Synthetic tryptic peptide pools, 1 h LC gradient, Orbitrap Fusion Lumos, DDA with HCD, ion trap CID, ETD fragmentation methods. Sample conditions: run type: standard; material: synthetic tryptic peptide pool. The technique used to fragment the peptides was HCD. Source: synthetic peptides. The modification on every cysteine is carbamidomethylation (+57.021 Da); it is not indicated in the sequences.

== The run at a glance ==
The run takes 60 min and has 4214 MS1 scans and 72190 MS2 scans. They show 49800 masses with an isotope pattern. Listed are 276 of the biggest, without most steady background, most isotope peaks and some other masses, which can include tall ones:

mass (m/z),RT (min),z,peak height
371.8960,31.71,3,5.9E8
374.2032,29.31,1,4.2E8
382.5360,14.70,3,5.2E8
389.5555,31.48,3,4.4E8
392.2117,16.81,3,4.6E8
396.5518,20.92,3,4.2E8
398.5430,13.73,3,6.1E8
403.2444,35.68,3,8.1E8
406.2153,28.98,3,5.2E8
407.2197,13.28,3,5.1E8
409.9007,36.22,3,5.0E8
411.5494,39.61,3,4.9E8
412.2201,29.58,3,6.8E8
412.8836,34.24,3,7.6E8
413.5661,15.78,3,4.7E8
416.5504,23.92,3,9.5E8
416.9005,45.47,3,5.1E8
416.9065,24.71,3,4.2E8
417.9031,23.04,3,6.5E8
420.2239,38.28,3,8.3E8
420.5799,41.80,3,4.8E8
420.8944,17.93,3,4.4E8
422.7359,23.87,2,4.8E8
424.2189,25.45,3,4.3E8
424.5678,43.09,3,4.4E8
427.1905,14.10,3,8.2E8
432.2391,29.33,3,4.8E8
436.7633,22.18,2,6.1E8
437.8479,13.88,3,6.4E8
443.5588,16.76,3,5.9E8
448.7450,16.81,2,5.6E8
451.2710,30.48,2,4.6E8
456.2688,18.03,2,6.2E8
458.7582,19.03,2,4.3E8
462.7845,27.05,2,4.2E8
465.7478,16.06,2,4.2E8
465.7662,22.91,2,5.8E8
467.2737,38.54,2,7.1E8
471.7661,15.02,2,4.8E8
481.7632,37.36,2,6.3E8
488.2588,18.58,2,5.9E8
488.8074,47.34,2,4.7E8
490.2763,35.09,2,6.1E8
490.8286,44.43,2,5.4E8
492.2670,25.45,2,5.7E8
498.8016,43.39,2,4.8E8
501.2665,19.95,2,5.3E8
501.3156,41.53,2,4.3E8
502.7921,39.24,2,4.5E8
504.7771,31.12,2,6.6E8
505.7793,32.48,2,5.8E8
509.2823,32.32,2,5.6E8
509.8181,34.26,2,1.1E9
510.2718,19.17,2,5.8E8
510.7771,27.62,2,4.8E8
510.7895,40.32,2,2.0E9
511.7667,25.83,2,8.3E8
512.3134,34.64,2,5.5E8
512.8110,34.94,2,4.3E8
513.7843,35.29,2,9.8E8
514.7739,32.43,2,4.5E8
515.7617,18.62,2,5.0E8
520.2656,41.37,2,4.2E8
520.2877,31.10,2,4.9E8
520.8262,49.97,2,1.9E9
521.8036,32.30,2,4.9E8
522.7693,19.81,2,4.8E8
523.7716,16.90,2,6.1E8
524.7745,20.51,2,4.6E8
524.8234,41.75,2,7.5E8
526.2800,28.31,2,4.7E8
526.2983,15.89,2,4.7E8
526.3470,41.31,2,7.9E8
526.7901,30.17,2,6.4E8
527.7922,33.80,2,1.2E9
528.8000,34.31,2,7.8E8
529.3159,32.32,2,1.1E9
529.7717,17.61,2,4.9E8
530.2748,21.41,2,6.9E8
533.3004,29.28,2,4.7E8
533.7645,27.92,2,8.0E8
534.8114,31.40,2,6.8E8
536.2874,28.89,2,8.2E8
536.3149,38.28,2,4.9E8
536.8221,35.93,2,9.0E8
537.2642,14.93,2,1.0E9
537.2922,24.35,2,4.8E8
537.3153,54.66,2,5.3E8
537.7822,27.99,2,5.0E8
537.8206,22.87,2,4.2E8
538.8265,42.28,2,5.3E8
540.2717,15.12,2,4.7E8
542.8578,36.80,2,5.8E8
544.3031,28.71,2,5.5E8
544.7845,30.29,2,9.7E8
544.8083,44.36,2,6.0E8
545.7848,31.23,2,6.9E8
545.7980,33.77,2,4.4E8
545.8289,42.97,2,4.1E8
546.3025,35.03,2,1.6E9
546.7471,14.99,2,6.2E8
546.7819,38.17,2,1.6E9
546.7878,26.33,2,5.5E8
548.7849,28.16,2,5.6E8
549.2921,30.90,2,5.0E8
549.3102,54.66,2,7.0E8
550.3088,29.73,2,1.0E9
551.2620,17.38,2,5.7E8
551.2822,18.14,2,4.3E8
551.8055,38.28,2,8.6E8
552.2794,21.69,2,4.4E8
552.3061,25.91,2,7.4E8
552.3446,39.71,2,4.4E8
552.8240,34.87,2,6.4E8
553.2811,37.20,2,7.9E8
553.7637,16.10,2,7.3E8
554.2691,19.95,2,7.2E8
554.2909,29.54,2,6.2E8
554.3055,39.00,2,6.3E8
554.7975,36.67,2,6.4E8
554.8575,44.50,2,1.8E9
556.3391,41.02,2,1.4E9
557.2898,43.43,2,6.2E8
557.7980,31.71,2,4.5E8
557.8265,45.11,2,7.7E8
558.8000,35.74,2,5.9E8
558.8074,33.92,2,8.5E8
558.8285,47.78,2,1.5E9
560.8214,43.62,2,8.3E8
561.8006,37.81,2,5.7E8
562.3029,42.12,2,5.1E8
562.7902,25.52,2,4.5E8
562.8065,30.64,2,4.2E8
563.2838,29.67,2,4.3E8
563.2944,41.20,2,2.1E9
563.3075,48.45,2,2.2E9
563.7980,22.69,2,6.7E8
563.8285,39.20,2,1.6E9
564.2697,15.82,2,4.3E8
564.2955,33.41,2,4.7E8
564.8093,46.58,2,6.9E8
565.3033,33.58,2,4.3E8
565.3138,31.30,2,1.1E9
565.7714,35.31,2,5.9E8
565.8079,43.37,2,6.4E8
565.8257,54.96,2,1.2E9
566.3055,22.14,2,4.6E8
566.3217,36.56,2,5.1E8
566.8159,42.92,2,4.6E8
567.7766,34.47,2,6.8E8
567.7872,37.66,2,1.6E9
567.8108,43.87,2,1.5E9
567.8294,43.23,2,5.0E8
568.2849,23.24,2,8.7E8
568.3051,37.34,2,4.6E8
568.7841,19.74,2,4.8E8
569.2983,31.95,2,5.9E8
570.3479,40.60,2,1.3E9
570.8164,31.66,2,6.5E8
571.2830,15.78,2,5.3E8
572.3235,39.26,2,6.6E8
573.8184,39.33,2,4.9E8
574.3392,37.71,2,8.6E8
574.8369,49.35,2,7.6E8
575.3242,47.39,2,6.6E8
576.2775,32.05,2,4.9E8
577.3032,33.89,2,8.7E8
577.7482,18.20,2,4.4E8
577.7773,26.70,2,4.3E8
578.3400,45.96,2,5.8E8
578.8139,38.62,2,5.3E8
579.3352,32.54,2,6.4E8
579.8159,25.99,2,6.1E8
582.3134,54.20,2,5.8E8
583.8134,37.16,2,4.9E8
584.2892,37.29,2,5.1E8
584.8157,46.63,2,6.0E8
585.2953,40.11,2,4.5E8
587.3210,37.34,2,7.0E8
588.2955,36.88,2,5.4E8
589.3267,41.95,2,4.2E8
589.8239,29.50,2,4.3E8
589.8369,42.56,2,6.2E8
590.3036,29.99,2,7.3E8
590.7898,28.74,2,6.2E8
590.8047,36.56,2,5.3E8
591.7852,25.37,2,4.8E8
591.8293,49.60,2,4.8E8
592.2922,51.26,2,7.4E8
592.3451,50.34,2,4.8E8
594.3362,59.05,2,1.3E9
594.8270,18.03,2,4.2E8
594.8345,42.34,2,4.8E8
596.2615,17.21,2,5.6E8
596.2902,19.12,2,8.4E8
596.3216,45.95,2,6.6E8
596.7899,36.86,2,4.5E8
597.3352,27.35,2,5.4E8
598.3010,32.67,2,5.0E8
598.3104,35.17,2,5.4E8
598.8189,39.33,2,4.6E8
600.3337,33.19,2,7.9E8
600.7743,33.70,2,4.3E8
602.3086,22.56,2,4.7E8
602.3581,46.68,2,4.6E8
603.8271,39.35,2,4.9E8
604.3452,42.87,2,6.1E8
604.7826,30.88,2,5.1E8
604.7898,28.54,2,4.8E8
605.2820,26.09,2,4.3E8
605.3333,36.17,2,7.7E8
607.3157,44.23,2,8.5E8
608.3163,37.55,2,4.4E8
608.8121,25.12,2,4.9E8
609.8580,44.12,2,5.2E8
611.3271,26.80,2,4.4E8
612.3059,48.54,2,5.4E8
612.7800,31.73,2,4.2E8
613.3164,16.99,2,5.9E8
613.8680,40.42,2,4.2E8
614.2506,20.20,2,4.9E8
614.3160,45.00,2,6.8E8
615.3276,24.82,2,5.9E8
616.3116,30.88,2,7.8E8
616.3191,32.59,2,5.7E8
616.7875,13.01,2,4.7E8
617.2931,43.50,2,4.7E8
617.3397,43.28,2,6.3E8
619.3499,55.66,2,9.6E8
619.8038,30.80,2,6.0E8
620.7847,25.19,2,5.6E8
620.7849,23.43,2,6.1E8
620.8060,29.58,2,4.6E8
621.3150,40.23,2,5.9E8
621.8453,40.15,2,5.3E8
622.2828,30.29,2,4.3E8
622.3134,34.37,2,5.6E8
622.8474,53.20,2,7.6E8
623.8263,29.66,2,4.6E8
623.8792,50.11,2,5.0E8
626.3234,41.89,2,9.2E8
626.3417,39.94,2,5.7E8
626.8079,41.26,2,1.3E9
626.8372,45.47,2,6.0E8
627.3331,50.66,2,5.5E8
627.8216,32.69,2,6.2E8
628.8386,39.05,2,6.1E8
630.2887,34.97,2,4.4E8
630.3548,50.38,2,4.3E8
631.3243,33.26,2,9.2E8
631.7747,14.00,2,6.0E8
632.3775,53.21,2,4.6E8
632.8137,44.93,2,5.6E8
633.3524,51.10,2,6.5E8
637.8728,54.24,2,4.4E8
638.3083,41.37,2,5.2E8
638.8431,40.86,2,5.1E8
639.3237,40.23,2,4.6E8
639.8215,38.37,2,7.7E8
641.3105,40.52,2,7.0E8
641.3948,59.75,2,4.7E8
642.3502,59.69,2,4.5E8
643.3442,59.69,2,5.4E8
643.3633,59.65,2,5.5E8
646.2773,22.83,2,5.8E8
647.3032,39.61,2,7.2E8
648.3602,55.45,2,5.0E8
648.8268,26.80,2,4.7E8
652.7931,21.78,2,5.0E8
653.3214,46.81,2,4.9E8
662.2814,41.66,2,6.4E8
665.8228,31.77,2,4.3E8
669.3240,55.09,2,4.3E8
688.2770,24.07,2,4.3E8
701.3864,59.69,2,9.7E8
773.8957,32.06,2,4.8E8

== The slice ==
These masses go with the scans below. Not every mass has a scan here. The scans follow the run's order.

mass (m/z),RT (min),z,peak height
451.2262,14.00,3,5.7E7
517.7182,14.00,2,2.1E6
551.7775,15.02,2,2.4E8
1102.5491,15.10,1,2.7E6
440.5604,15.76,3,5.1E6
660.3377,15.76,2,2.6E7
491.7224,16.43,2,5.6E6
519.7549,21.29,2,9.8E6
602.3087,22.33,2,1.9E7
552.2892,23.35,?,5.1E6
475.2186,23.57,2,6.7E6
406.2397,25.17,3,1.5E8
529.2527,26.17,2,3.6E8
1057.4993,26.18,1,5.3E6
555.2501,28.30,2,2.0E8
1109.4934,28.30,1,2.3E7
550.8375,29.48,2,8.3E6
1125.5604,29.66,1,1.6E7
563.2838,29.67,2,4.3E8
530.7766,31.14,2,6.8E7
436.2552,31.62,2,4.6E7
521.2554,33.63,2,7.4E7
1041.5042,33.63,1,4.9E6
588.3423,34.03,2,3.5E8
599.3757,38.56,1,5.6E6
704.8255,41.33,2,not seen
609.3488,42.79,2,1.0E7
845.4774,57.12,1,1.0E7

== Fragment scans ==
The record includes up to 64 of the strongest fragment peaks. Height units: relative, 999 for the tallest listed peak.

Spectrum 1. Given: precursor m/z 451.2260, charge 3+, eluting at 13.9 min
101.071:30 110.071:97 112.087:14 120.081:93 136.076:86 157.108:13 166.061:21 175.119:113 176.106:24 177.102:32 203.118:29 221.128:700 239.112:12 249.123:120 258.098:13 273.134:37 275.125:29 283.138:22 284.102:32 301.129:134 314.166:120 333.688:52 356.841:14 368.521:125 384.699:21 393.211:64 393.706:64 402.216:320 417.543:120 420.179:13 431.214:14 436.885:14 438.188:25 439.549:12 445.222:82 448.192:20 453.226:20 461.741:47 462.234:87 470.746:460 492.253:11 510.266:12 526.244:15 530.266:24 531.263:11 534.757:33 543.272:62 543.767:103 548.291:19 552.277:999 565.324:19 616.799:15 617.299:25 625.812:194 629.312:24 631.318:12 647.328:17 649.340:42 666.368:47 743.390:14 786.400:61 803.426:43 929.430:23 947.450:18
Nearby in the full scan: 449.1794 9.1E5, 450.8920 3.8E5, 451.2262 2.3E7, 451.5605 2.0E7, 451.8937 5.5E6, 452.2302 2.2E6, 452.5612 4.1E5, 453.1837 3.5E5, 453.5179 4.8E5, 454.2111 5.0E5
Peak identities: 175.119 (y1); 565.324 (y4); 666.368 (y5); 333.688 (y5^2+); 803.426 (y6); 402.216 (y6^2+); 470.746 (y7^2+); 314.166 (y7^3+); 552.277 (y8^2+); 368.521 (y8^3+); 625.812 (y9^2+); 417.543 (y9^3+); 249.123 (b2); 275.125 (b4^2+); 157.108 (y1-H2O); 548.291 (y4-NH3); 649.340 (y5-NH3); 786.400 (y6-NH3); 393.211 (y6-H2O^2+); 393.706 (y6-NH3^2+); 461.741 (y7-H2O^2+); 462.234 (y7-NH3^2+); 543.272 (y8-H2O^2+); 543.767 (y8-NH3^2+); 617.299 (y9-NH3^2+); 221.128 (a2); 445.222 (p-H2O^3+); 239.112 (internal HT); 273.134 (internal YH-CO); 301.129 (internal YH); 438.188 (internal YHH); 448.192 (internal FYH); 492.253 (internal TSFR); 110.071 (Imm-H); 112.087 (Imm-R-NH3); 120.081 (Imm-F); 136.076 (Imm-Y)
Candidates, best first: {"TFYHHTSFRR": 0.99}

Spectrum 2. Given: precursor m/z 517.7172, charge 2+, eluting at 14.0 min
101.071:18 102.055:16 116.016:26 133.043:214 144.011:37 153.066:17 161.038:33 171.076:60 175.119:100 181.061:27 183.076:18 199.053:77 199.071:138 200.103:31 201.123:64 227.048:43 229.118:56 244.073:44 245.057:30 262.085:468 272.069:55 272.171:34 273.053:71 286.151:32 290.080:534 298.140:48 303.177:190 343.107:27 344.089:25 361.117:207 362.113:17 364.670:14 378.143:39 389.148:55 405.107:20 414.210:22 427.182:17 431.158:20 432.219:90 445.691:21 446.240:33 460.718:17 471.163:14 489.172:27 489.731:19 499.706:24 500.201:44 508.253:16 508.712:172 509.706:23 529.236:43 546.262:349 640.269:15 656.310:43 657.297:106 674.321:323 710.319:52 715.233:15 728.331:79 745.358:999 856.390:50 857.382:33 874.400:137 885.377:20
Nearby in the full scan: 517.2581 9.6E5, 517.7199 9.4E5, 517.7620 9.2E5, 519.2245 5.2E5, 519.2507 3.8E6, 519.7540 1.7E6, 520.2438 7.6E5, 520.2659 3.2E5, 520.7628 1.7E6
Peak identities: 175.119 (y1); 303.177 (y2); 432.219 (y3); 546.262 (y4); 674.321 (y5); 745.358 (y6); 874.400 (y7); 290.080 (b2); 361.117 (b3); 489.172 (b4); 286.151 (y2-NH3); 414.210 (y3-H2O); 529.236 (y4-NH3); 656.310 (y5-H2O); 657.297 (y5-NH3); 728.331 (y6-NH3); 364.670 (y6-NH3^2+); 856.390 (y7-H2O); 272.069 (b2-H2O); 343.107 (b3-H2O); 471.163 (b4-H2O); 715.233 (b6-NH3); 133.043 (a1); 262.085 (a2); 508.712 (p-H2O^2+); 200.103 (internal AQ); 500.201 (internal QNEQ); 101.071 (Imm-Q); 102.055 (Imm-E); 362.113 (b3 M+1); 857.382 (y7-H2O M+1)
Candidates, best first: {"CEAQNEQR": 0.99}

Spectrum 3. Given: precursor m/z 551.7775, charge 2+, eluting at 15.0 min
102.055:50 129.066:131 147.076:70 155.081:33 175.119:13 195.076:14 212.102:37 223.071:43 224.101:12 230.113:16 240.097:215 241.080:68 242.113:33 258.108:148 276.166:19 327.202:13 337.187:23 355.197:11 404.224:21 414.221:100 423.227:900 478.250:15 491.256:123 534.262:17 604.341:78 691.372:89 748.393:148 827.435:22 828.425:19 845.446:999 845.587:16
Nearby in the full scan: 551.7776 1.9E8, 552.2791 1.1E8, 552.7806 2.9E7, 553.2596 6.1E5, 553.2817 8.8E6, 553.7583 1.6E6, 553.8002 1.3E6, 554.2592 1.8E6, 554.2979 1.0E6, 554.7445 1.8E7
Peak identities: 175.119 (y1); 276.166 (y2); 404.224 (y3); 491.256 (y4); 604.341 (y5); 691.372 (y6); 748.393 (y7); 845.446 (y8); 423.227 (y8^2+); 258.108 (b2); 337.187 (y6-H2O^2+); 827.435 (y8-H2O); 828.425 (y8-NH3); 414.221 (y8-H2O^2+); 478.250 (y9-H2O^2+); 240.097 (b2-H2O); 241.080 (b2-NH3); 102.055 (a1); 230.113 (a2); 155.081 (internal PG); 224.101 (internal PGS-H2O); 242.113 (internal PGS); 355.197 (internal PGSL)
Candidates, best first: {"EQPGSLSQTR": 0.99}

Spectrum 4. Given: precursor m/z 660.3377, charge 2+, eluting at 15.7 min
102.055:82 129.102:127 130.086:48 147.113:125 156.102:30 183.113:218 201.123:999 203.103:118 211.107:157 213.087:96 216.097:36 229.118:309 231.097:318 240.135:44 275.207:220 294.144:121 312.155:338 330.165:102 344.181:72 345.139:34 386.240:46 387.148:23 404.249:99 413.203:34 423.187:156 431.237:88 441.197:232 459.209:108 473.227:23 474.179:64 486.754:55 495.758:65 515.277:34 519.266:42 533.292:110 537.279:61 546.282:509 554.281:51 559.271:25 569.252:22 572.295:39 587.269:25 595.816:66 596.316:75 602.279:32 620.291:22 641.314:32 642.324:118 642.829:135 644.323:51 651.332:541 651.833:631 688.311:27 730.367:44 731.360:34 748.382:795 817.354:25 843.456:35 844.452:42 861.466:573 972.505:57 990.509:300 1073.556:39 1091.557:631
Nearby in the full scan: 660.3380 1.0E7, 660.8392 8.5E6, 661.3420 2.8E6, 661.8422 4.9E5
Peak identities: 147.113 (y1); 275.207 (y2); 404.249 (y3); 533.292 (y4); 748.382 (y6); 861.466 (y7); 431.237 (y7^2+); 990.509 (y8); 495.758 (y8^2+); 1091.557 (y9); 546.282 (y9^2+); 595.816 (y10^2+); 229.118 (b2); 330.165 (b3); 459.209 (b4); 572.295 (b5); 129.102 (y1-H2O); 130.086 (y1-NH3); 386.240 (y3-H2O); 515.277 (y4-H2O); 644.323 (y5-NH3); 730.367 (y6-H2O); 731.360 (y6-NH3); 843.456 (y7-H2O); 972.505 (y8-H2O); 486.754 (y8-H2O^2+); 1073.556 (y9-H2O); 537.279 (y9-H2O^2+); 211.107 (b2-H2O); 312.155 (b3-H2O); 441.197 (b4-H2O); 554.281 (b5-H2O); 641.314 (b6-H2O); 102.055 (a1); 201.123 (a2); 651.332 (p-H2O^2+); 203.103 (internal TE-CO); 213.087 (internal TE-H2O); 216.097 (internal SQ); 231.097 (internal TE); 344.181 (internal TEL); 345.139 (internal SQE); 387.148 (internal QEE); 474.179 (internal SQEE); 596.316 (y10^2+ M+1); 651.833 (p-H2O^2+ M+1)
Candidates, best first: {"EVTELSQEEKK": 0.99}

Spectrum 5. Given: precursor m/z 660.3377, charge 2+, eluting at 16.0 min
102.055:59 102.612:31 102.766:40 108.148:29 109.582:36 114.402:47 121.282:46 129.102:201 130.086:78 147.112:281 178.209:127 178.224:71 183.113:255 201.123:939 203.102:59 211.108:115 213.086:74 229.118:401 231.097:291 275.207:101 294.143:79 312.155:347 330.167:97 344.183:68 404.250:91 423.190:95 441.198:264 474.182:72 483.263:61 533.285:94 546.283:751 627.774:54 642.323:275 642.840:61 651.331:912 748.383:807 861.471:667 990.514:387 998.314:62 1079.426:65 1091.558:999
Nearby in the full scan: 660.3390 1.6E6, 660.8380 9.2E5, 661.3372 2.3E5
Same precursor as scan 4 and at about the same time. Shared peaks include that scan's y2, y3, y4, y6, y7, y8, y9 and y9^2+.
Peak identities: 147.112 (y1); 275.207 (y2); 404.250 (y3); 533.285 (y4); 748.383 (y6); 861.471 (y7); 990.514 (y8); 1091.558 (y9); 546.283 (y9^2+); 229.118 (b2); 330.167 (b3); 129.102 (y1-H2O); 130.086 (y1-NH3); 211.108 (b2-H2O); 312.155 (b3-H2O); 441.198 (b4-H2O); 102.055 (a1); 201.123 (a2); 651.331 (p-H2O^2+); 203.102 (internal TE-CO); 213.086 (internal TE-H2O); 231.097 (internal TE); 344.183 (internal TEL); 474.182 (internal SQEE)
Candidates, best first: {"EVTELSQEEKK": 0.99}

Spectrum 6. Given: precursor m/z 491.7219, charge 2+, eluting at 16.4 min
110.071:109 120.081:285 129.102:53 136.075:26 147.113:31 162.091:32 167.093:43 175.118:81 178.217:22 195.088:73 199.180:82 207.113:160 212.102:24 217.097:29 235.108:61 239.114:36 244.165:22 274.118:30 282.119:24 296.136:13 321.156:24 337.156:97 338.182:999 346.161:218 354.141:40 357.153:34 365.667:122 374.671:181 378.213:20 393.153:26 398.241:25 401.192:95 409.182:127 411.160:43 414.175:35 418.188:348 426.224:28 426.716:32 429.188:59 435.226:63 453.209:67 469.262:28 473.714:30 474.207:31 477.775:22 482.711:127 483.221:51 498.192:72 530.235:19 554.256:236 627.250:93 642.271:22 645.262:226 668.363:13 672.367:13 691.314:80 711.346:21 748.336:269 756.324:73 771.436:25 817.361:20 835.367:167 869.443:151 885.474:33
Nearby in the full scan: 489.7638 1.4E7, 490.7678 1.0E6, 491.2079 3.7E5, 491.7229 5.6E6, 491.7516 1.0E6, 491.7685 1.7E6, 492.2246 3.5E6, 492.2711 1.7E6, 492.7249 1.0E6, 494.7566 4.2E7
Peak identities: 175.118 (y1); 338.182 (y2); 453.209 (y3); 554.256 (y4); 691.314 (y5); 346.161 (y5^2+); 748.336 (y6); 374.671 (y6^2+); 835.367 (y7); 418.188 (y7^2+); 235.108 (b2); 429.188 (b4); 530.235 (b5); 645.262 (b6); 321.156 (y2-NH3); 337.156 (y5-H2O^2+); 365.667 (y6-H2O^2+); 817.361 (y7-H2O); 409.182 (y7-H2O^2+); 217.097 (b2-H2O); 274.118 (b3-H2O); 627.250 (b6-H2O); 207.113 (a2); 401.192 (a4); 482.711 (p-H2O^2+); 167.093 (internal GH-CO); 195.088 (internal GH); 239.114 (internal HT); 282.119 (internal SGH); 296.136 (internal GHT); 354.141 (internal HTD); 411.160 (internal GHTD); 110.071 (Imm-H); 120.081 (Imm-F); 136.075 (Imm-Y); 483.221 (p-H2O^2+ M+1)
Candidates, best first: {"FSGHTDYR": 0.99}

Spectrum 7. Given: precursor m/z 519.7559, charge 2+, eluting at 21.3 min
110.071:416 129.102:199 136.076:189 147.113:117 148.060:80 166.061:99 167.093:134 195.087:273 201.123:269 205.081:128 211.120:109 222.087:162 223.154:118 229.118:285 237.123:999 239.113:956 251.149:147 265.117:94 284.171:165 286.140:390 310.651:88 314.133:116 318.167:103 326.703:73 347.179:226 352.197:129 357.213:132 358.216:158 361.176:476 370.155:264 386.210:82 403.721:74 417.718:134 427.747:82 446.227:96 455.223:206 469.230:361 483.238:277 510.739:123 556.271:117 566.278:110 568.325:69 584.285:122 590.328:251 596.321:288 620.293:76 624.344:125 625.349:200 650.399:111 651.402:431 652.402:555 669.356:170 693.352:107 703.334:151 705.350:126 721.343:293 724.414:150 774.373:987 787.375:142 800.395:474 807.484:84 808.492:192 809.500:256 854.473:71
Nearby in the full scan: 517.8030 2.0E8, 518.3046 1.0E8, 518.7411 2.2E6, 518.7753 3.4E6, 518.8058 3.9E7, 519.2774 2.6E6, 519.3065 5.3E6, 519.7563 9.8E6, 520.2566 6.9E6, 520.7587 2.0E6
Peak identities: 148.060 (y1); 205.081 (y2); 318.167 (y3); 455.223 (y4); 556.271 (y5); 669.356 (y6); 800.395 (y7); 469.230 (y8^2+); 239.113 (b2); 370.155 (b3); 483.238 (b4); 584.285 (b5); 721.343 (b6); 361.176 (b6^2+); 417.718 (b7^2+); 446.227 (b8^2+); 566.278 (b5-H2O); 703.334 (b6-H2O); 211.120 (a2); 693.352 (a6); 352.197 (internal ITH); 110.071 (Imm-H)
Candidates, best first: {"THMITHIGE": 0.99}

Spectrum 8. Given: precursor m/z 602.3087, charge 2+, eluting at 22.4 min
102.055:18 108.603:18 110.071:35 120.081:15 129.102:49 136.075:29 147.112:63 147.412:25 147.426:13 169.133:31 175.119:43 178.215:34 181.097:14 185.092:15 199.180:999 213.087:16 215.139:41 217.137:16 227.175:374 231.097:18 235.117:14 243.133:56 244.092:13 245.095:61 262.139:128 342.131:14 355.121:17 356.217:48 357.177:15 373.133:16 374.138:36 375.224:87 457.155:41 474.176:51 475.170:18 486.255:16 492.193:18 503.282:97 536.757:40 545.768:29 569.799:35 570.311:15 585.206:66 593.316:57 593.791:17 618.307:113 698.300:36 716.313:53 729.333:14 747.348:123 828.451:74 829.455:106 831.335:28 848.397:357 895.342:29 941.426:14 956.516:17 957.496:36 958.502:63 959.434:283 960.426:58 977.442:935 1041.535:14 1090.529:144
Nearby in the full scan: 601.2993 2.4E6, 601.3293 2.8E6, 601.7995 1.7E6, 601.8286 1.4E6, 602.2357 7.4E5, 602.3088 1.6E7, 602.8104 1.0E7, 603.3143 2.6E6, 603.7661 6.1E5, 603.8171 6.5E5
Peak identities: 147.112 (y1); 262.139 (y2); 375.224 (y3); 503.282 (y4); 618.307 (y5); 747.348 (y6); 848.397 (y7); 977.442 (y8); 1090.529 (y9); 545.768 (y9^2+); 227.175 (b2); 356.217 (b3); 129.102 (y1-H2O); 486.255 (y4-NH3); 729.333 (y6-H2O); 959.434 (y8-H2O); 536.757 (y9-H2O^2+); 199.180 (a2); 593.791 (p-NH3^2+); 213.087 (internal ET-H2O); 215.139 (internal IE-CO); 231.097 (internal ET); 243.133 (internal IE); 244.092 (internal DQ); 355.121 (internal EDQ-H2O); 357.177 (internal DQI); 373.133 (internal EDQ); 474.176 (internal TEDQ); 475.170 (internal ETED); 102.055 (Imm-E); 960.426 (y8-H2O M+1)
Candidates, best first: {"IIETEDQIDK": 0.99}

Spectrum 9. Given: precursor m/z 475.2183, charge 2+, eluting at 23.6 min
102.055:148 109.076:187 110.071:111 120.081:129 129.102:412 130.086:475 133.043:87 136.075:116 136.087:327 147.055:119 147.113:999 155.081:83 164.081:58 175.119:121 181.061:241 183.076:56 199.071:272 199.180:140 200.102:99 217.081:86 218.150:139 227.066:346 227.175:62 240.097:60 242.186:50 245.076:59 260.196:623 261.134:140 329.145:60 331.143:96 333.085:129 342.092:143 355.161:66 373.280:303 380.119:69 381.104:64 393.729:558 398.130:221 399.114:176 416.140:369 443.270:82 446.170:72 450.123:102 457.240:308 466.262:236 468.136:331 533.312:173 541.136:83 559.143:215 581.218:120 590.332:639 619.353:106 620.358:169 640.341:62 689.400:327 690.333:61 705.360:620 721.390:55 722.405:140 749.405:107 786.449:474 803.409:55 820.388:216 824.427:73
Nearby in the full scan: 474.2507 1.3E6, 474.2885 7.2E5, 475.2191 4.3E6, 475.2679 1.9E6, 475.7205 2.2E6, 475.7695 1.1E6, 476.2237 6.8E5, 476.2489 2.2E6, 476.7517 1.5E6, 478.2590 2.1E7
Peak identities: 147.113 (y1); 260.196 (y2); 373.280 (y3); 533.312 (y4); 590.332 (y5); 705.360 (y6); 820.388 (y7); 245.076 (b2); 129.102 (y1-H2O); 130.086 (y1-NH3); 242.186 (y2-H2O); 227.066 (b2-H2O); 342.092 (b3-H2O); 399.114 (b4-H2O); 559.143 (b5-H2O); 102.055 (a1); 217.081 (a2); 199.180 (internal LL-CO); 227.175 (internal LL); 331.143 (internal GCL); 333.085 (internal DGC); 446.170 (internal DGCL); 133.043 (Imm-C(cam))
Candidates, best first: {"EDDGCLLK": 0.99}

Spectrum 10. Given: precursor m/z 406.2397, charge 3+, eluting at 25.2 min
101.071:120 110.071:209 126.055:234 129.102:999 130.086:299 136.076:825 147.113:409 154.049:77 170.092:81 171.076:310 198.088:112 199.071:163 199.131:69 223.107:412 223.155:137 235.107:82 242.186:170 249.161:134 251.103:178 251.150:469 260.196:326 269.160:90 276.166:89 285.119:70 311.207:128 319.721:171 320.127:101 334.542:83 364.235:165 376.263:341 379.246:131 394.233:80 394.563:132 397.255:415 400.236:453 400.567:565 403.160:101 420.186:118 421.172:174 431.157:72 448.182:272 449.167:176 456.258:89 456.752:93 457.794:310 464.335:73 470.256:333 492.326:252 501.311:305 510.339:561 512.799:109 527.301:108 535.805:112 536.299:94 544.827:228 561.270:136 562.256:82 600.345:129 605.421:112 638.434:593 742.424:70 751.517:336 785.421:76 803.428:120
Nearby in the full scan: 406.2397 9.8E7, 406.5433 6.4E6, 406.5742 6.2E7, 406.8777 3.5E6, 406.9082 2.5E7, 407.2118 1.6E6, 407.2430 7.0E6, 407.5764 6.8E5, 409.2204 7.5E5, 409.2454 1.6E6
Peak identities: 147.113 (y1); 260.196 (y2); 397.255 (y3); 199.131 (y3^2+); 510.339 (y4); 638.434 (y5); 319.721 (y5^2+); 751.517 (y6); 376.263 (y6^2+); 457.794 (y7^2+); 501.311 (y8^2+); 334.542 (y8^3+); 544.827 (y9^2+); 535.805 (b9^2+); 129.102 (y1-H2O); 130.086 (y1-NH3); 242.186 (y2-H2O); 379.246 (y3-H2O); 492.326 (y4-H2O); 311.207 (y5-NH3^2+); 198.088 (b2-H2O); 199.071 (b2-NH3); 285.119 (b3-H2O); 448.182 (b4-H2O); 449.167 (b4-NH3); 561.270 (b5-H2O); 803.428 (b7-NH3); 470.256 (b8-H2O^2+); 101.071 (a1); 400.236 (p-H2O^3+); 400.567 (p-NH3^3+); 223.107 (internal SY-CO); 223.155 (internal IH-CO); 251.103 (internal SY); 251.150 (internal IH); 364.235 (internal IHL); 110.071 (Imm-H); 136.076 (Imm-Y); 536.299 (b9^2+ M+1)
Candidates, best first: {"QSSYLKIHLK": 0.99}

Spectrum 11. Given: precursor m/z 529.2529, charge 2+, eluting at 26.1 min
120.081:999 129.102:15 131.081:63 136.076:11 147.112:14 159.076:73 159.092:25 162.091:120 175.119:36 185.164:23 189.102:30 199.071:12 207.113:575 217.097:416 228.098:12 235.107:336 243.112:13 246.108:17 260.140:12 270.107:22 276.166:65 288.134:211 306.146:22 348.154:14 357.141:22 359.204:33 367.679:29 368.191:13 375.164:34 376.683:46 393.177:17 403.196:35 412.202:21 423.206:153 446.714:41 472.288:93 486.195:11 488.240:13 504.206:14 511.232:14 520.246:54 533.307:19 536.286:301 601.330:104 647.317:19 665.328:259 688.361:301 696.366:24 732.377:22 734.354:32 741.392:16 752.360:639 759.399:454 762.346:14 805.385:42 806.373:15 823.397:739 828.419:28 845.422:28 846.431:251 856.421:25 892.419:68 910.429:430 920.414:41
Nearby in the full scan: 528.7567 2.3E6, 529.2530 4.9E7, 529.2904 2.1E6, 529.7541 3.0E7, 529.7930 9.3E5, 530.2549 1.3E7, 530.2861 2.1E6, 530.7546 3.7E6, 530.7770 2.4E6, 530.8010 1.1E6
Peak identities: 175.119 (y1); 276.166 (y2); 423.206 (y3); 536.286 (y4); 665.328 (y5); 752.360 (y6); 376.683 (y6^2+); 823.397 (y7); 412.202 (y7^2+); 910.429 (y8); 235.107 (b2); 306.146 (b3); 393.177 (b4); 359.204 (y3-CH4SO); 472.288 (y4-CH4SO); 601.330 (y5-CH4SO); 647.317 (y5-H2O); 688.361 (y6-CH4SO); 734.354 (y6-H2O); 367.679 (y6-H2O^2+); 759.399 (y7-CH4SO); 805.385 (y7-H2O); 806.373 (y7-NH3); 403.196 (y7-H2O^2+); 846.431 (y8-CH4SO); 892.419 (y8-H2O); 446.714 (y8-H2O^2+); 217.097 (b2-H2O); 288.134 (b3-H2O); 375.164 (b4-H2O); 504.206 (b5-H2O); 207.113 (a2); 520.246 (p-H2O^2+); 131.081 (internal SA-CO); 159.076 (internal SA); 228.098 (internal SAS-H2O); 246.108 (internal SAS); 120.081 (Imm-F)
Candidates, best first: {"FSASELM[+15.9949]TR": 0.99}

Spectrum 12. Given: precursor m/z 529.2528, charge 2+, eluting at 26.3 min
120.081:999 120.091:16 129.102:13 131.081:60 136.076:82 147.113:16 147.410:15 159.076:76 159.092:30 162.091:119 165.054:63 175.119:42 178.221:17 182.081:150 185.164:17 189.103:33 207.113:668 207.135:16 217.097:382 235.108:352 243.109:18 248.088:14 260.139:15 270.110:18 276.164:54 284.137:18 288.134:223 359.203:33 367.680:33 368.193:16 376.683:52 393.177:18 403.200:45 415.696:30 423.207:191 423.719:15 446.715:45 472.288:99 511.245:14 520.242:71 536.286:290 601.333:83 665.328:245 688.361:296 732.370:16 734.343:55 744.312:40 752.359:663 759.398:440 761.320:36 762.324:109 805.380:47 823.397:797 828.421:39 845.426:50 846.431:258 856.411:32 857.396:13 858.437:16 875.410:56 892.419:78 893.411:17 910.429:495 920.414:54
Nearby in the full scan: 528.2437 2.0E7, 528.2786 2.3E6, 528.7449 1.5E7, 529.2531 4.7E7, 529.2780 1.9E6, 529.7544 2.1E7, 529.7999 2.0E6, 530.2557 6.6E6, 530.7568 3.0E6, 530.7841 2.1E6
Same precursor as scan 11 and at about the same time. Recurring here: scan 11's y1, y2, y4, y5, y6, y6^2+, y7 and y8.
Peak identities: 175.119 (y1); 276.164 (y2); 536.286 (y4); 665.328 (y5); 752.359 (y6); 376.683 (y6^2+); 823.397 (y7); 910.429 (y8); 235.108 (b2); 393.177 (b4); 359.203 (y3-CH4SO); 472.288 (y4-CH4SO); 601.333 (y5-CH4SO); 688.361 (y6-CH4SO); 734.343 (y6-H2O); 367.680 (y6-H2O^2+); 759.398 (y7-CH4SO); 805.380 (y7-H2O); 403.200 (y7-H2O^2+); 846.431 (y8-CH4SO); 892.419 (y8-H2O); 446.715 (y8-H2O^2+); 217.097 (b2-H2O); 288.134 (b3-H2O); 207.113 (a2); 520.242 (p-H2O^2+); 131.081 (internal SA-CO); 159.076 (internal SA); 120.081 (Imm-F); 893.411 (y8-H2O M+1)
Candidates, best first: {"FSASELM[+15.9949]TR": 0.99}

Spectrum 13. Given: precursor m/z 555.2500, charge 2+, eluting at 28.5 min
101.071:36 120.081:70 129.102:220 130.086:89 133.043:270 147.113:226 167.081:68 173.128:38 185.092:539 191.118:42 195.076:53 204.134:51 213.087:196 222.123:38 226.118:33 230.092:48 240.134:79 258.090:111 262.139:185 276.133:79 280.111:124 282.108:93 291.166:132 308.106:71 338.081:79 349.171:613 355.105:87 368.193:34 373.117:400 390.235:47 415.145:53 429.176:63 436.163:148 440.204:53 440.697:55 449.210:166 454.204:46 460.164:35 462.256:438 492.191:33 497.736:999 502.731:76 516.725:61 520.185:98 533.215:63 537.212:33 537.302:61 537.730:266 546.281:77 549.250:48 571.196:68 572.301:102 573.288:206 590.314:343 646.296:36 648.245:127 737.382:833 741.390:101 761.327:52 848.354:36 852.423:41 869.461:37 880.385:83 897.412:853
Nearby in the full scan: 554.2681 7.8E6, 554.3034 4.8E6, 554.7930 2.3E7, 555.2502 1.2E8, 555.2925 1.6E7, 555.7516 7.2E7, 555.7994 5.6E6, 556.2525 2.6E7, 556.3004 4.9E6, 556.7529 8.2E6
Peak identities: 147.113 (y1); 262.139 (y2); 349.171 (y3); 462.256 (y4); 590.314 (y5); 737.382 (y6); 897.412 (y7); 449.210 (y7^2+); 497.736 (y8^2+); 213.087 (b2); 373.117 (b3); 520.185 (b4); 648.245 (b5); 761.327 (b6); 848.354 (b7); 129.102 (y1-H2O); 130.086 (y1-NH3); 572.301 (y5-H2O); 573.288 (y5-NH3); 880.385 (y7-NH3); 440.204 (y7-H2O^2+); 440.697 (y7-NH3^2+); 195.076 (b2-H2O); 355.105 (b3-H2O); 185.092 (a2); 492.191 (a4); 230.092 (internal PC-CO); 258.090 (internal PC); 276.133 (internal FQ); 280.111 (internal CF-CO); 308.106 (internal CF); 436.163 (internal CFQ); 533.215 (internal PCFQ); 549.250 (internal CFQI); 646.296 (internal PCFQI); 101.071 (Imm-Q); 120.081 (Imm-F); 133.043 (Imm-C(cam))
Candidates, best first: {"DPCFQISDK": 0.99}

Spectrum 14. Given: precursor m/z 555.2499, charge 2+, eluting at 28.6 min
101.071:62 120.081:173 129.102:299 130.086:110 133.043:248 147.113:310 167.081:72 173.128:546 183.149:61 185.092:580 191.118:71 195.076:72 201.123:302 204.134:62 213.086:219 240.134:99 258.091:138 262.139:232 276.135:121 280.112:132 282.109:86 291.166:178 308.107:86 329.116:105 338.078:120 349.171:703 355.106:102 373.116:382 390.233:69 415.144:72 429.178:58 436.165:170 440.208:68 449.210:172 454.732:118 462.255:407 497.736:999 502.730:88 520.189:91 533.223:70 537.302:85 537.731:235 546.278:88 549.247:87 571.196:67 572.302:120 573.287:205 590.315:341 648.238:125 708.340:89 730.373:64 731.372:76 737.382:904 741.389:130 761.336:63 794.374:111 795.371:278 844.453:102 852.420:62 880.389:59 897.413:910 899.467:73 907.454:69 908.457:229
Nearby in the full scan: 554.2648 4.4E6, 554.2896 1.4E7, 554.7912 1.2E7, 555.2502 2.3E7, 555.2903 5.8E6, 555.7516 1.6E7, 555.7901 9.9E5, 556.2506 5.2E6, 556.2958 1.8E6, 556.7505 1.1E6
The same precursor as scan 13 and at about the same time. Shared peaks include that scan's y2, y3, y4, y5, y6, y7, y7^2+ and y8^2+.
Peak identities: 147.113 (y1); 262.139 (y2); 349.171 (y3); 462.255 (y4); 590.315 (y5); 737.382 (y6); 897.413 (y7); 449.210 (y7^2+); 497.736 (y8^2+); 213.086 (b2); 373.116 (b3); 520.189 (b4); 648.238 (b5); 129.102 (y1-H2O); 130.086 (y1-NH3); 572.302 (y5-H2O); 573.287 (y5-NH3); 880.389 (y7-NH3); 440.208 (y7-H2O^2+); 195.076 (b2-H2O); 355.106 (b3-H2O); 185.092 (a2); 173.128 (internal IS-CO); 201.123 (internal IS); 258.091 (internal PC); 276.135 (internal FQ); 280.112 (internal CF-CO); 308.107 (internal CF); 436.165 (internal CFQ); 533.223 (internal PCFQ); 549.247 (internal CFQI); 101.071 (Imm-Q); 120.081 (Imm-F); 133.043 (Imm-C(cam))
Candidates, best first: {"DPCFQISDK": 0.99}

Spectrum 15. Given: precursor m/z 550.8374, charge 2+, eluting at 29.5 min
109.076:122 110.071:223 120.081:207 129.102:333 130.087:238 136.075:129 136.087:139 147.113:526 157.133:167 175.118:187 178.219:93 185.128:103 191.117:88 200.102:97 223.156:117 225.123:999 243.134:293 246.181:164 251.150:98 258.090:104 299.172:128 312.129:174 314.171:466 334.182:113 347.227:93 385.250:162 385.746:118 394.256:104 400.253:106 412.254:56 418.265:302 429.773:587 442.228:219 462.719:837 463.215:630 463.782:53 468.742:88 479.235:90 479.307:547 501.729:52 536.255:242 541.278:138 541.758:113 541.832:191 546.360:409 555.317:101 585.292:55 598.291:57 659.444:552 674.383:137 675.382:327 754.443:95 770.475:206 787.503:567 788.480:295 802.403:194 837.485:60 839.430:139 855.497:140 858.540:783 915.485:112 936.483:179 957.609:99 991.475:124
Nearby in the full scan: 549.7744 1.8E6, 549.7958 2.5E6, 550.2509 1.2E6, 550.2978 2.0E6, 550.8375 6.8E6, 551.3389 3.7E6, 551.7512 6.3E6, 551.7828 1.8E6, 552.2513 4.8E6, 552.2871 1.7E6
Peak identities: 147.113 (y1); 246.181 (y2); 347.227 (y3); 418.265 (y4); 546.360 (y5); 659.444 (y6); 787.503 (y7); 394.256 (y7^2+); 858.540 (y8); 429.773 (y8^2+); 957.609 (y9); 479.307 (y9^2+); 243.134 (b2); 314.171 (b3); 442.228 (b4); 555.317 (b5); 754.443 (b7); 855.497 (b8); 129.102 (y1-H2O); 130.087 (y1-NH3); 400.253 (y4-H2O); 770.475 (y7-NH3); 385.250 (y7-H2O^2+); 385.746 (y7-NH3^2+); 225.123 (b2-H2O); 837.485 (b8-H2O); 541.832 (p-H2O^2+); 200.102 (internal AQ); 299.172 (internal VAQ); 412.254 (internal VAQI)
Candidates, best first: {"[+42.0106]-TVAQIKATVK": 0.90}

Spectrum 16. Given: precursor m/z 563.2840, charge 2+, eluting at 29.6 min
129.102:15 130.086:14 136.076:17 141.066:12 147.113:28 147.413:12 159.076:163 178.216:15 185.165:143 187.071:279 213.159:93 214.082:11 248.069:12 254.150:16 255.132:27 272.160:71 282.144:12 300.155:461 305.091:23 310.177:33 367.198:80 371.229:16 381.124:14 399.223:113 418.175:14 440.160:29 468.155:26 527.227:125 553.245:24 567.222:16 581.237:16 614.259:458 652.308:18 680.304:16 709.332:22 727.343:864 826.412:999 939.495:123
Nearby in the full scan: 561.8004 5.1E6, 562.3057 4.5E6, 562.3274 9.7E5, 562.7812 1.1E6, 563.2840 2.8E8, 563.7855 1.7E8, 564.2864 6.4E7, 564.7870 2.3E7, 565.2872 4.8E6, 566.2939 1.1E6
Peak identities: 147.113 (y1); 310.177 (y2); 367.198 (y3); 527.227 (y4); 614.259 (y5); 727.343 (y6); 826.412 (y7); 939.495 (y8); 187.071 (b2); 300.155 (b3); 399.223 (b4); 129.102 (y1-H2O); 130.086 (y1-NH3); 709.332 (y6-H2O); 282.144 (b3-H2O); 159.076 (a2); 272.160 (a3); 371.229 (a4); 185.165 (internal IV-CO); 213.159 (internal IV); 248.069 (internal SC); 305.091 (internal SCG); 381.124 (internal CGY); 418.175 (internal ISCG); 468.155 (internal SCGY); 136.076 (Imm-Y)
Candidates, best first: {"DAIVISCGYK": 0.99}

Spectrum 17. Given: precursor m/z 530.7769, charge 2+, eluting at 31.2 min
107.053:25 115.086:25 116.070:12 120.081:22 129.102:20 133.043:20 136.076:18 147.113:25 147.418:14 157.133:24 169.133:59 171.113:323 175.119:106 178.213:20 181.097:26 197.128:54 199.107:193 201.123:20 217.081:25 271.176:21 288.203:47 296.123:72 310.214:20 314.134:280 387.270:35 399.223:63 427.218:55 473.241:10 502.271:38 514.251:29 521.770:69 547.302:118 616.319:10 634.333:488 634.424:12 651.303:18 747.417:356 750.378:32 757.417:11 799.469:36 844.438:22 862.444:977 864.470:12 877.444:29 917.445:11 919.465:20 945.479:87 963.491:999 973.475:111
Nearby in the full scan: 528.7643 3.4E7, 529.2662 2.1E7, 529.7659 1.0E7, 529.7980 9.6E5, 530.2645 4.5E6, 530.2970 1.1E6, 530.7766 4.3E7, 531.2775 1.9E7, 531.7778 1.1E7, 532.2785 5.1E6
Peak identities: 175.119 (y1); 288.203 (y2); 387.270 (y3); 547.302 (y4); 634.333 (y5); 747.417 (y6); 862.444 (y7); 963.491 (y8); 199.107 (b2); 314.134 (b3); 427.218 (b4); 514.251 (b5); 271.176 (y2-NH3); 616.319 (y5-H2O); 844.438 (y7-H2O); 945.479 (y8-H2O); 473.241 (y8-H2O^2+); 181.097 (b2-H2O); 296.123 (b3-H2O); 171.113 (a2); 399.223 (a4); 521.770 (p-H2O^2+); 201.123 (internal LS); 217.081 (internal TD); 133.043 (Imm-C(cam))
Candidates, best first: {"PTDLSCVIR": 0.99}

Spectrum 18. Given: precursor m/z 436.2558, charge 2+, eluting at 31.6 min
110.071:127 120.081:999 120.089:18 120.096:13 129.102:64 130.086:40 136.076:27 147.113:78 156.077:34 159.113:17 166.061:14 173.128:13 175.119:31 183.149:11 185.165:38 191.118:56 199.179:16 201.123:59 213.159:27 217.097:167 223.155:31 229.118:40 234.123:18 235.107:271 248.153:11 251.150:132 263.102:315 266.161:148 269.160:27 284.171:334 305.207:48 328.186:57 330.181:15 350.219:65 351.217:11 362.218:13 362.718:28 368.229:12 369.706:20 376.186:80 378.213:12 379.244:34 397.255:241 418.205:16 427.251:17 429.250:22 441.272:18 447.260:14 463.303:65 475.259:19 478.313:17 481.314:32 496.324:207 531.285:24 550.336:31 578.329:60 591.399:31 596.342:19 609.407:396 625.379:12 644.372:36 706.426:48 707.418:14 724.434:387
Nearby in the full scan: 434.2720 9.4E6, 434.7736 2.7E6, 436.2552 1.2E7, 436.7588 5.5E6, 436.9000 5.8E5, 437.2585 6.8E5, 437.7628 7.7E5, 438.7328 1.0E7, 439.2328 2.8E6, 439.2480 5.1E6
Peak identities: 147.113 (y1); 284.171 (y2); 397.255 (y3); 496.324 (y4); 609.407 (y5); 305.207 (y5^2+); 724.434 (y6); 362.718 (y6^2+); 263.102 (b2); 376.186 (b3); 475.259 (b4); 129.102 (y1-H2O); 130.086 (y1-NH3); 266.161 (y2-H2O); 379.244 (y3-H2O); 478.313 (y4-H2O); 706.426 (y6-H2O); 235.107 (a2); 447.260 (a4); 427.251 (p-H2O^2+); 185.165 (internal LV-CO); 201.123 (internal DL-CO); 213.159 (internal LV); 223.155 (internal LH-CO); 229.118 (internal DL); 251.150 (internal LH); 328.186 (internal DLV); 350.219 (internal VLH); 441.272 (internal DLVL); 463.303 (internal LVLH); 110.071 (Imm-H); 120.081 (Imm-F); 351.217 (internal VLH M+1); 707.418 (y6-H2O M+1)
Candidates, best first: {"FDLVLHK": 0.99}

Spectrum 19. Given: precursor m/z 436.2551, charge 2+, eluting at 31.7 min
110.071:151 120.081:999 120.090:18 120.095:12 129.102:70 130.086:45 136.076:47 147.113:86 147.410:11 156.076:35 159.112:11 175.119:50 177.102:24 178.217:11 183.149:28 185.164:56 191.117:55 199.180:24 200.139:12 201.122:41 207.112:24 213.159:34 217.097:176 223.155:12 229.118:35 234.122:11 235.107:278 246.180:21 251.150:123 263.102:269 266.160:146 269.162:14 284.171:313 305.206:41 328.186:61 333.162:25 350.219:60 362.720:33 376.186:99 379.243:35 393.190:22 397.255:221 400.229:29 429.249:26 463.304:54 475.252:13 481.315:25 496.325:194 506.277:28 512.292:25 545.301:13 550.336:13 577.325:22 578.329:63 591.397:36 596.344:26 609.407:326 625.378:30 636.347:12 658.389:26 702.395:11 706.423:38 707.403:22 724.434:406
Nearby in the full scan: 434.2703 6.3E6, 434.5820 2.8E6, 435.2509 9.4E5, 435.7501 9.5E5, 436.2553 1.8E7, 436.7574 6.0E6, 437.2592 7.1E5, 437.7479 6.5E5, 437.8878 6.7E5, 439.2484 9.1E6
The same precursor as scan 18 and at about the same time. The peaks in common include that scan's y1, y2, y3, y4, y5, y5^2+, y6 and y6^2+.
Peak identities: 147.113 (y1); 284.171 (y2); 397.255 (y3); 496.325 (y4); 609.407 (y5); 305.206 (y5^2+); 724.434 (y6); 362.720 (y6^2+); 263.102 (b2); 376.186 (b3); 475.252 (b4); 129.102 (y1-H2O); 130.086 (y1-NH3); 266.160 (y2-H2O); 379.243 (y3-H2O); 706.423 (y6-H2O); 235.107 (a2); 185.164 (internal LV-CO); 201.122 (internal DL-CO); 213.159 (internal LV); 223.155 (internal LH-CO); 229.118 (internal DL); 251.150 (internal LH); 328.186 (internal DLV); 350.219 (internal VLH); 463.304 (internal LVLH); 110.071 (Imm-H); 120.081 (Imm-F)
Candidates, best first: {"FDLVLHK": 0.99}

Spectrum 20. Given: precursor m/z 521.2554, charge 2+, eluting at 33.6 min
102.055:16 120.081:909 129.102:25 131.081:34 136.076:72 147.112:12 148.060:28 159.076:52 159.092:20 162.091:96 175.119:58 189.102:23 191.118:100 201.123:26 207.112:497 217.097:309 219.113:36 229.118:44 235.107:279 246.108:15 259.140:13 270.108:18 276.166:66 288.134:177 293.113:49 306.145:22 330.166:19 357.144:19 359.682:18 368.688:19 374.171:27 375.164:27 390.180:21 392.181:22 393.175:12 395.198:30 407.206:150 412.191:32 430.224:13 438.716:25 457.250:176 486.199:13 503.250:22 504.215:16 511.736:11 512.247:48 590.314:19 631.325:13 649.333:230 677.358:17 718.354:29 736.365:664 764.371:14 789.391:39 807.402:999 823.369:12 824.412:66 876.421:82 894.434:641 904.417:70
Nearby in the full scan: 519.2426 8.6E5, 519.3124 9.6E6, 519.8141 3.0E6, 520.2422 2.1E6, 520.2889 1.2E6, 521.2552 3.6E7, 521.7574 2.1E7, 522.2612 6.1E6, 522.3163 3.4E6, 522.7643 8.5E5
Relative to scan 12, this peptide measures about 15.99 Da lighter. The peaks in common include scan 12's b2, b4, y1 and y2. Moved by the same mass, divided by the ion's charge: that scan's y5 to 649.333, y6 to 736.365, y6^2+ to 368.688, y7 to 807.402, y8 to 894.434.
Peak identities: 175.119 (y1); 276.166 (y2); 407.206 (y3); 649.333 (y5); 736.365 (y6); 368.688 (y6^2+); 807.402 (y7); 894.434 (y8); 235.107 (b2); 306.145 (b3); 393.175 (b4); 259.140 (y2-NH3); 390.180 (y3-NH3); 631.325 (y5-H2O); 718.354 (y6-H2O); 359.682 (y6-H2O^2+); 789.391 (y7-H2O); 395.198 (y7-H2O^2+); 876.421 (y8-H2O); 438.716 (y8-H2O^2+); 217.097 (b2-H2O); 288.134 (b3-H2O); 375.164 (b4-H2O); 207.112 (a2); 512.247 (p-H2O^2+); 131.081 (internal SA-CO); 159.076 (internal SA); 246.108 (internal SAS); 330.166 (internal SEL); 374.171 (internal ELM); 102.055 (Imm-E); 120.081 (Imm-F)
Candidates, best first: {"FSASELMTR": 0.99}

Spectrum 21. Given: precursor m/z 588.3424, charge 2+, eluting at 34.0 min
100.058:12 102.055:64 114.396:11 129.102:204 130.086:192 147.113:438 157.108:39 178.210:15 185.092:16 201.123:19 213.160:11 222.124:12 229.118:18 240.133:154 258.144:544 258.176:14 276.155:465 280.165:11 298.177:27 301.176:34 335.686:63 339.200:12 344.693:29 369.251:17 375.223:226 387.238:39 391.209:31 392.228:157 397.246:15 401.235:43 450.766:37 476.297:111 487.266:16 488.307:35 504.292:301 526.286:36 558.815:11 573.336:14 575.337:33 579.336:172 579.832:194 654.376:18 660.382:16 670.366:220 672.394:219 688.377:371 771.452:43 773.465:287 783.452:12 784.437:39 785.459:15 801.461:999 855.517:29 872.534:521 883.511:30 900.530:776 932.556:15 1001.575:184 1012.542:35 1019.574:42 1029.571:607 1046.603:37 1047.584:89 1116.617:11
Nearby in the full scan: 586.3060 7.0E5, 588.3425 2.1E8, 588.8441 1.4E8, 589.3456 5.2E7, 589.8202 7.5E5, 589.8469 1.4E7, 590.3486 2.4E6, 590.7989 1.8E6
Peak identities: 147.113 (y1); 276.155 (y2); 375.223 (y3); 488.307 (y4); 575.337 (y5); 672.394 (y6); 1019.574 (y9); 391.209 (b3); 504.292 (b4); 301.176 (b5^2+); 688.377 (b6); 344.693 (b6^2+); 801.461 (b7); 401.235 (b7^2+); 900.530 (b8); 450.766 (b8^2+); 1029.571 (b9); 129.102 (y1-H2O); 130.086 (y1-NH3); 258.144 (y2-H2O); 654.376 (y6-H2O); 1001.575 (y9-H2O); 487.266 (b4-NH3); 670.366 (b6-H2O); 335.686 (b6-H2O^2+); 783.452 (b7-H2O); 784.437 (b7-NH3); 392.228 (b7-H2O^2+); 883.511 (b8-NH3); 1012.542 (b9-NH3); 476.297 (a4); 660.382 (a6); 773.465 (a7); 872.534 (a8); 579.336 (p-H2O^2+); 579.832 (p-NH3^2+); 185.092 (internal PS); 201.123 (internal SL); 213.160 (internal LV); 229.118 (internal VE); 280.165 (internal IPS-H2O); 298.177 (internal IPS); 397.246 (internal PSLV); 526.286 (internal PSLVE); 102.055 (Imm-E)
Candidates, best first: {"RSFIPSLVEK": 0.99}

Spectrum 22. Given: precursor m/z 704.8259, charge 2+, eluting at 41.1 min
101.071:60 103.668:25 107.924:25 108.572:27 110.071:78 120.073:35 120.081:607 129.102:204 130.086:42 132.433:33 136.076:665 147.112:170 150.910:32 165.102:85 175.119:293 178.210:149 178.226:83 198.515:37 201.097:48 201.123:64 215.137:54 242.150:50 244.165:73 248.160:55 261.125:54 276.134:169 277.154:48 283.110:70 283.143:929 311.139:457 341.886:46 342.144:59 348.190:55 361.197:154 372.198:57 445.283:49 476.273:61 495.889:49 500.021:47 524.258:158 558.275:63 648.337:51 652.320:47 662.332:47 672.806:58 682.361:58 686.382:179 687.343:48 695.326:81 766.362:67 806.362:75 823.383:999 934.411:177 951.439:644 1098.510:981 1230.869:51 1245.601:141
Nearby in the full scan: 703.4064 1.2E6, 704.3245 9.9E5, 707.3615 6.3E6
Peak identities: 175.119 (y1); 361.197 (y2); 524.258 (y3); 652.320 (y4); 766.362 (y5); 823.383 (y6); 951.439 (y7); 1098.510 (y8); 311.139 (b2); 806.362 (y6-NH3); 934.411 (y7-NH3); 283.143 (a2); 276.134 (internal FQ); 101.071 (Imm-Q); 120.081 (Imm-F); 136.076 (Imm-Y)
Candidates, best first: {"YFFQGNQYWR": 0.99}

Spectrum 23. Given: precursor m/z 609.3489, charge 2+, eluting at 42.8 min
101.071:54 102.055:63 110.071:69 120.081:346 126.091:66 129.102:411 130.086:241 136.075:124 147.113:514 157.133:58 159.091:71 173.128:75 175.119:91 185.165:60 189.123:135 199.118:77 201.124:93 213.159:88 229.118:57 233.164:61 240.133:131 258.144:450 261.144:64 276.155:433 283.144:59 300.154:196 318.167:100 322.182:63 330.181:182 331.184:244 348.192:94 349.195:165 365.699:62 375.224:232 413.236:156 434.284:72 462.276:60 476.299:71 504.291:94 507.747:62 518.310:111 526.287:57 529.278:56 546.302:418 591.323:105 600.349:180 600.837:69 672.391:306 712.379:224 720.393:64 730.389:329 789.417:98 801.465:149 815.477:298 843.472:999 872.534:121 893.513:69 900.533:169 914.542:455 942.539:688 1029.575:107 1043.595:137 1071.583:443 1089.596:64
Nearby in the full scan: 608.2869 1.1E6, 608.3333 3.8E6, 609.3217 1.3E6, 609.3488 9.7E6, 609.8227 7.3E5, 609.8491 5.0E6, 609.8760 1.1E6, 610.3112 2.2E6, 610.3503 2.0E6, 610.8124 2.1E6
Against scan 21, this peptide measures about 42.01 Da heavier. Shared peaks include scan 21's y1, y2, y3 and y6. Moved by the same mass, divided by the ion's charge: that scan's b4 to 546.302, b5^2+ to 322.182, b6 to 730.389, b6^2+ to 365.699, b7 to 843.472.
Peak identities: 147.113 (y1); 276.155 (y2); 375.224 (y3); 672.391 (y6); 199.118 (b1); 546.302 (b4); 322.182 (b5^2+); 730.389 (b6); 365.699 (b6^2+); 843.472 (b7); 942.539 (b8); 1071.583 (b9); 129.102 (y1-H2O); 130.086 (y1-NH3); 258.144 (y2-H2O); 914.542 (y8-H2O); 529.278 (b4-NH3); 712.379 (b6-H2O); 413.236 (b7-H2O^2+); 518.310 (a4); 815.477 (a7); 1043.595 (a9); 600.349 (p-H2O^2+); 600.837 (p-NH3^2+); 173.128 (internal SL-CO); 185.165 (internal LV-CO); 201.124 (internal SL); 213.159 (internal LV); 229.118 (internal VE); 330.181 (internal SFI-H2O); 348.192 (internal SFI); 526.287 (internal PSLVE); 102.055 (Imm-E); 120.081 (Imm-F)
Candidates, best first: {"[+42.0106]-RSFIPSLVEK": 0.60}

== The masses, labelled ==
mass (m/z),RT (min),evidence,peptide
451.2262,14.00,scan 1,TFYHHTSFRR
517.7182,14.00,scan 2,CEAQNEQR
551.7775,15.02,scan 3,EQPGSLSQTR
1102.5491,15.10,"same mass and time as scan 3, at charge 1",EQPGSLSQTR
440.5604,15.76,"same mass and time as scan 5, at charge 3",EVTELSQEEKK
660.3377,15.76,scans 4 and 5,EVTELSQEEKK
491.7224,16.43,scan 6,FSGHTDYR
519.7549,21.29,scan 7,THMITHIGE
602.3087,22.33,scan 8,IIETEDQIDK
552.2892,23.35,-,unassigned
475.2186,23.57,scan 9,EDDGCLLK
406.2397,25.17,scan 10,QSSYLKIHLK
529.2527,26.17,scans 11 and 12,FSASELM[+15.9949]TR
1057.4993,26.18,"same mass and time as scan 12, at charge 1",FSASELM[+15.9949]TR
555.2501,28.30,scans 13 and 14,DPCFQISDK
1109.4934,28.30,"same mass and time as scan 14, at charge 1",DPCFQISDK
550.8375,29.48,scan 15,[+42.0106]-TVAQIKATVK
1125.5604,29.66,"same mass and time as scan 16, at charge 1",DAIVISCGYK
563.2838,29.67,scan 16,DAIVISCGYK
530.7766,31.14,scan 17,PTDLSCVIR
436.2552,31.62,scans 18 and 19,FDLVLHK
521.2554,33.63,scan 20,FSASELMTR
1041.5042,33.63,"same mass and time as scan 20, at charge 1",FSASELMTR
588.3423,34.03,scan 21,RSFIPSLVEK
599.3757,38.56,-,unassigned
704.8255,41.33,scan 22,YFFQGNQYWR
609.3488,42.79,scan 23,[+42.0106]-RSFIPSLVEK (uncertain)
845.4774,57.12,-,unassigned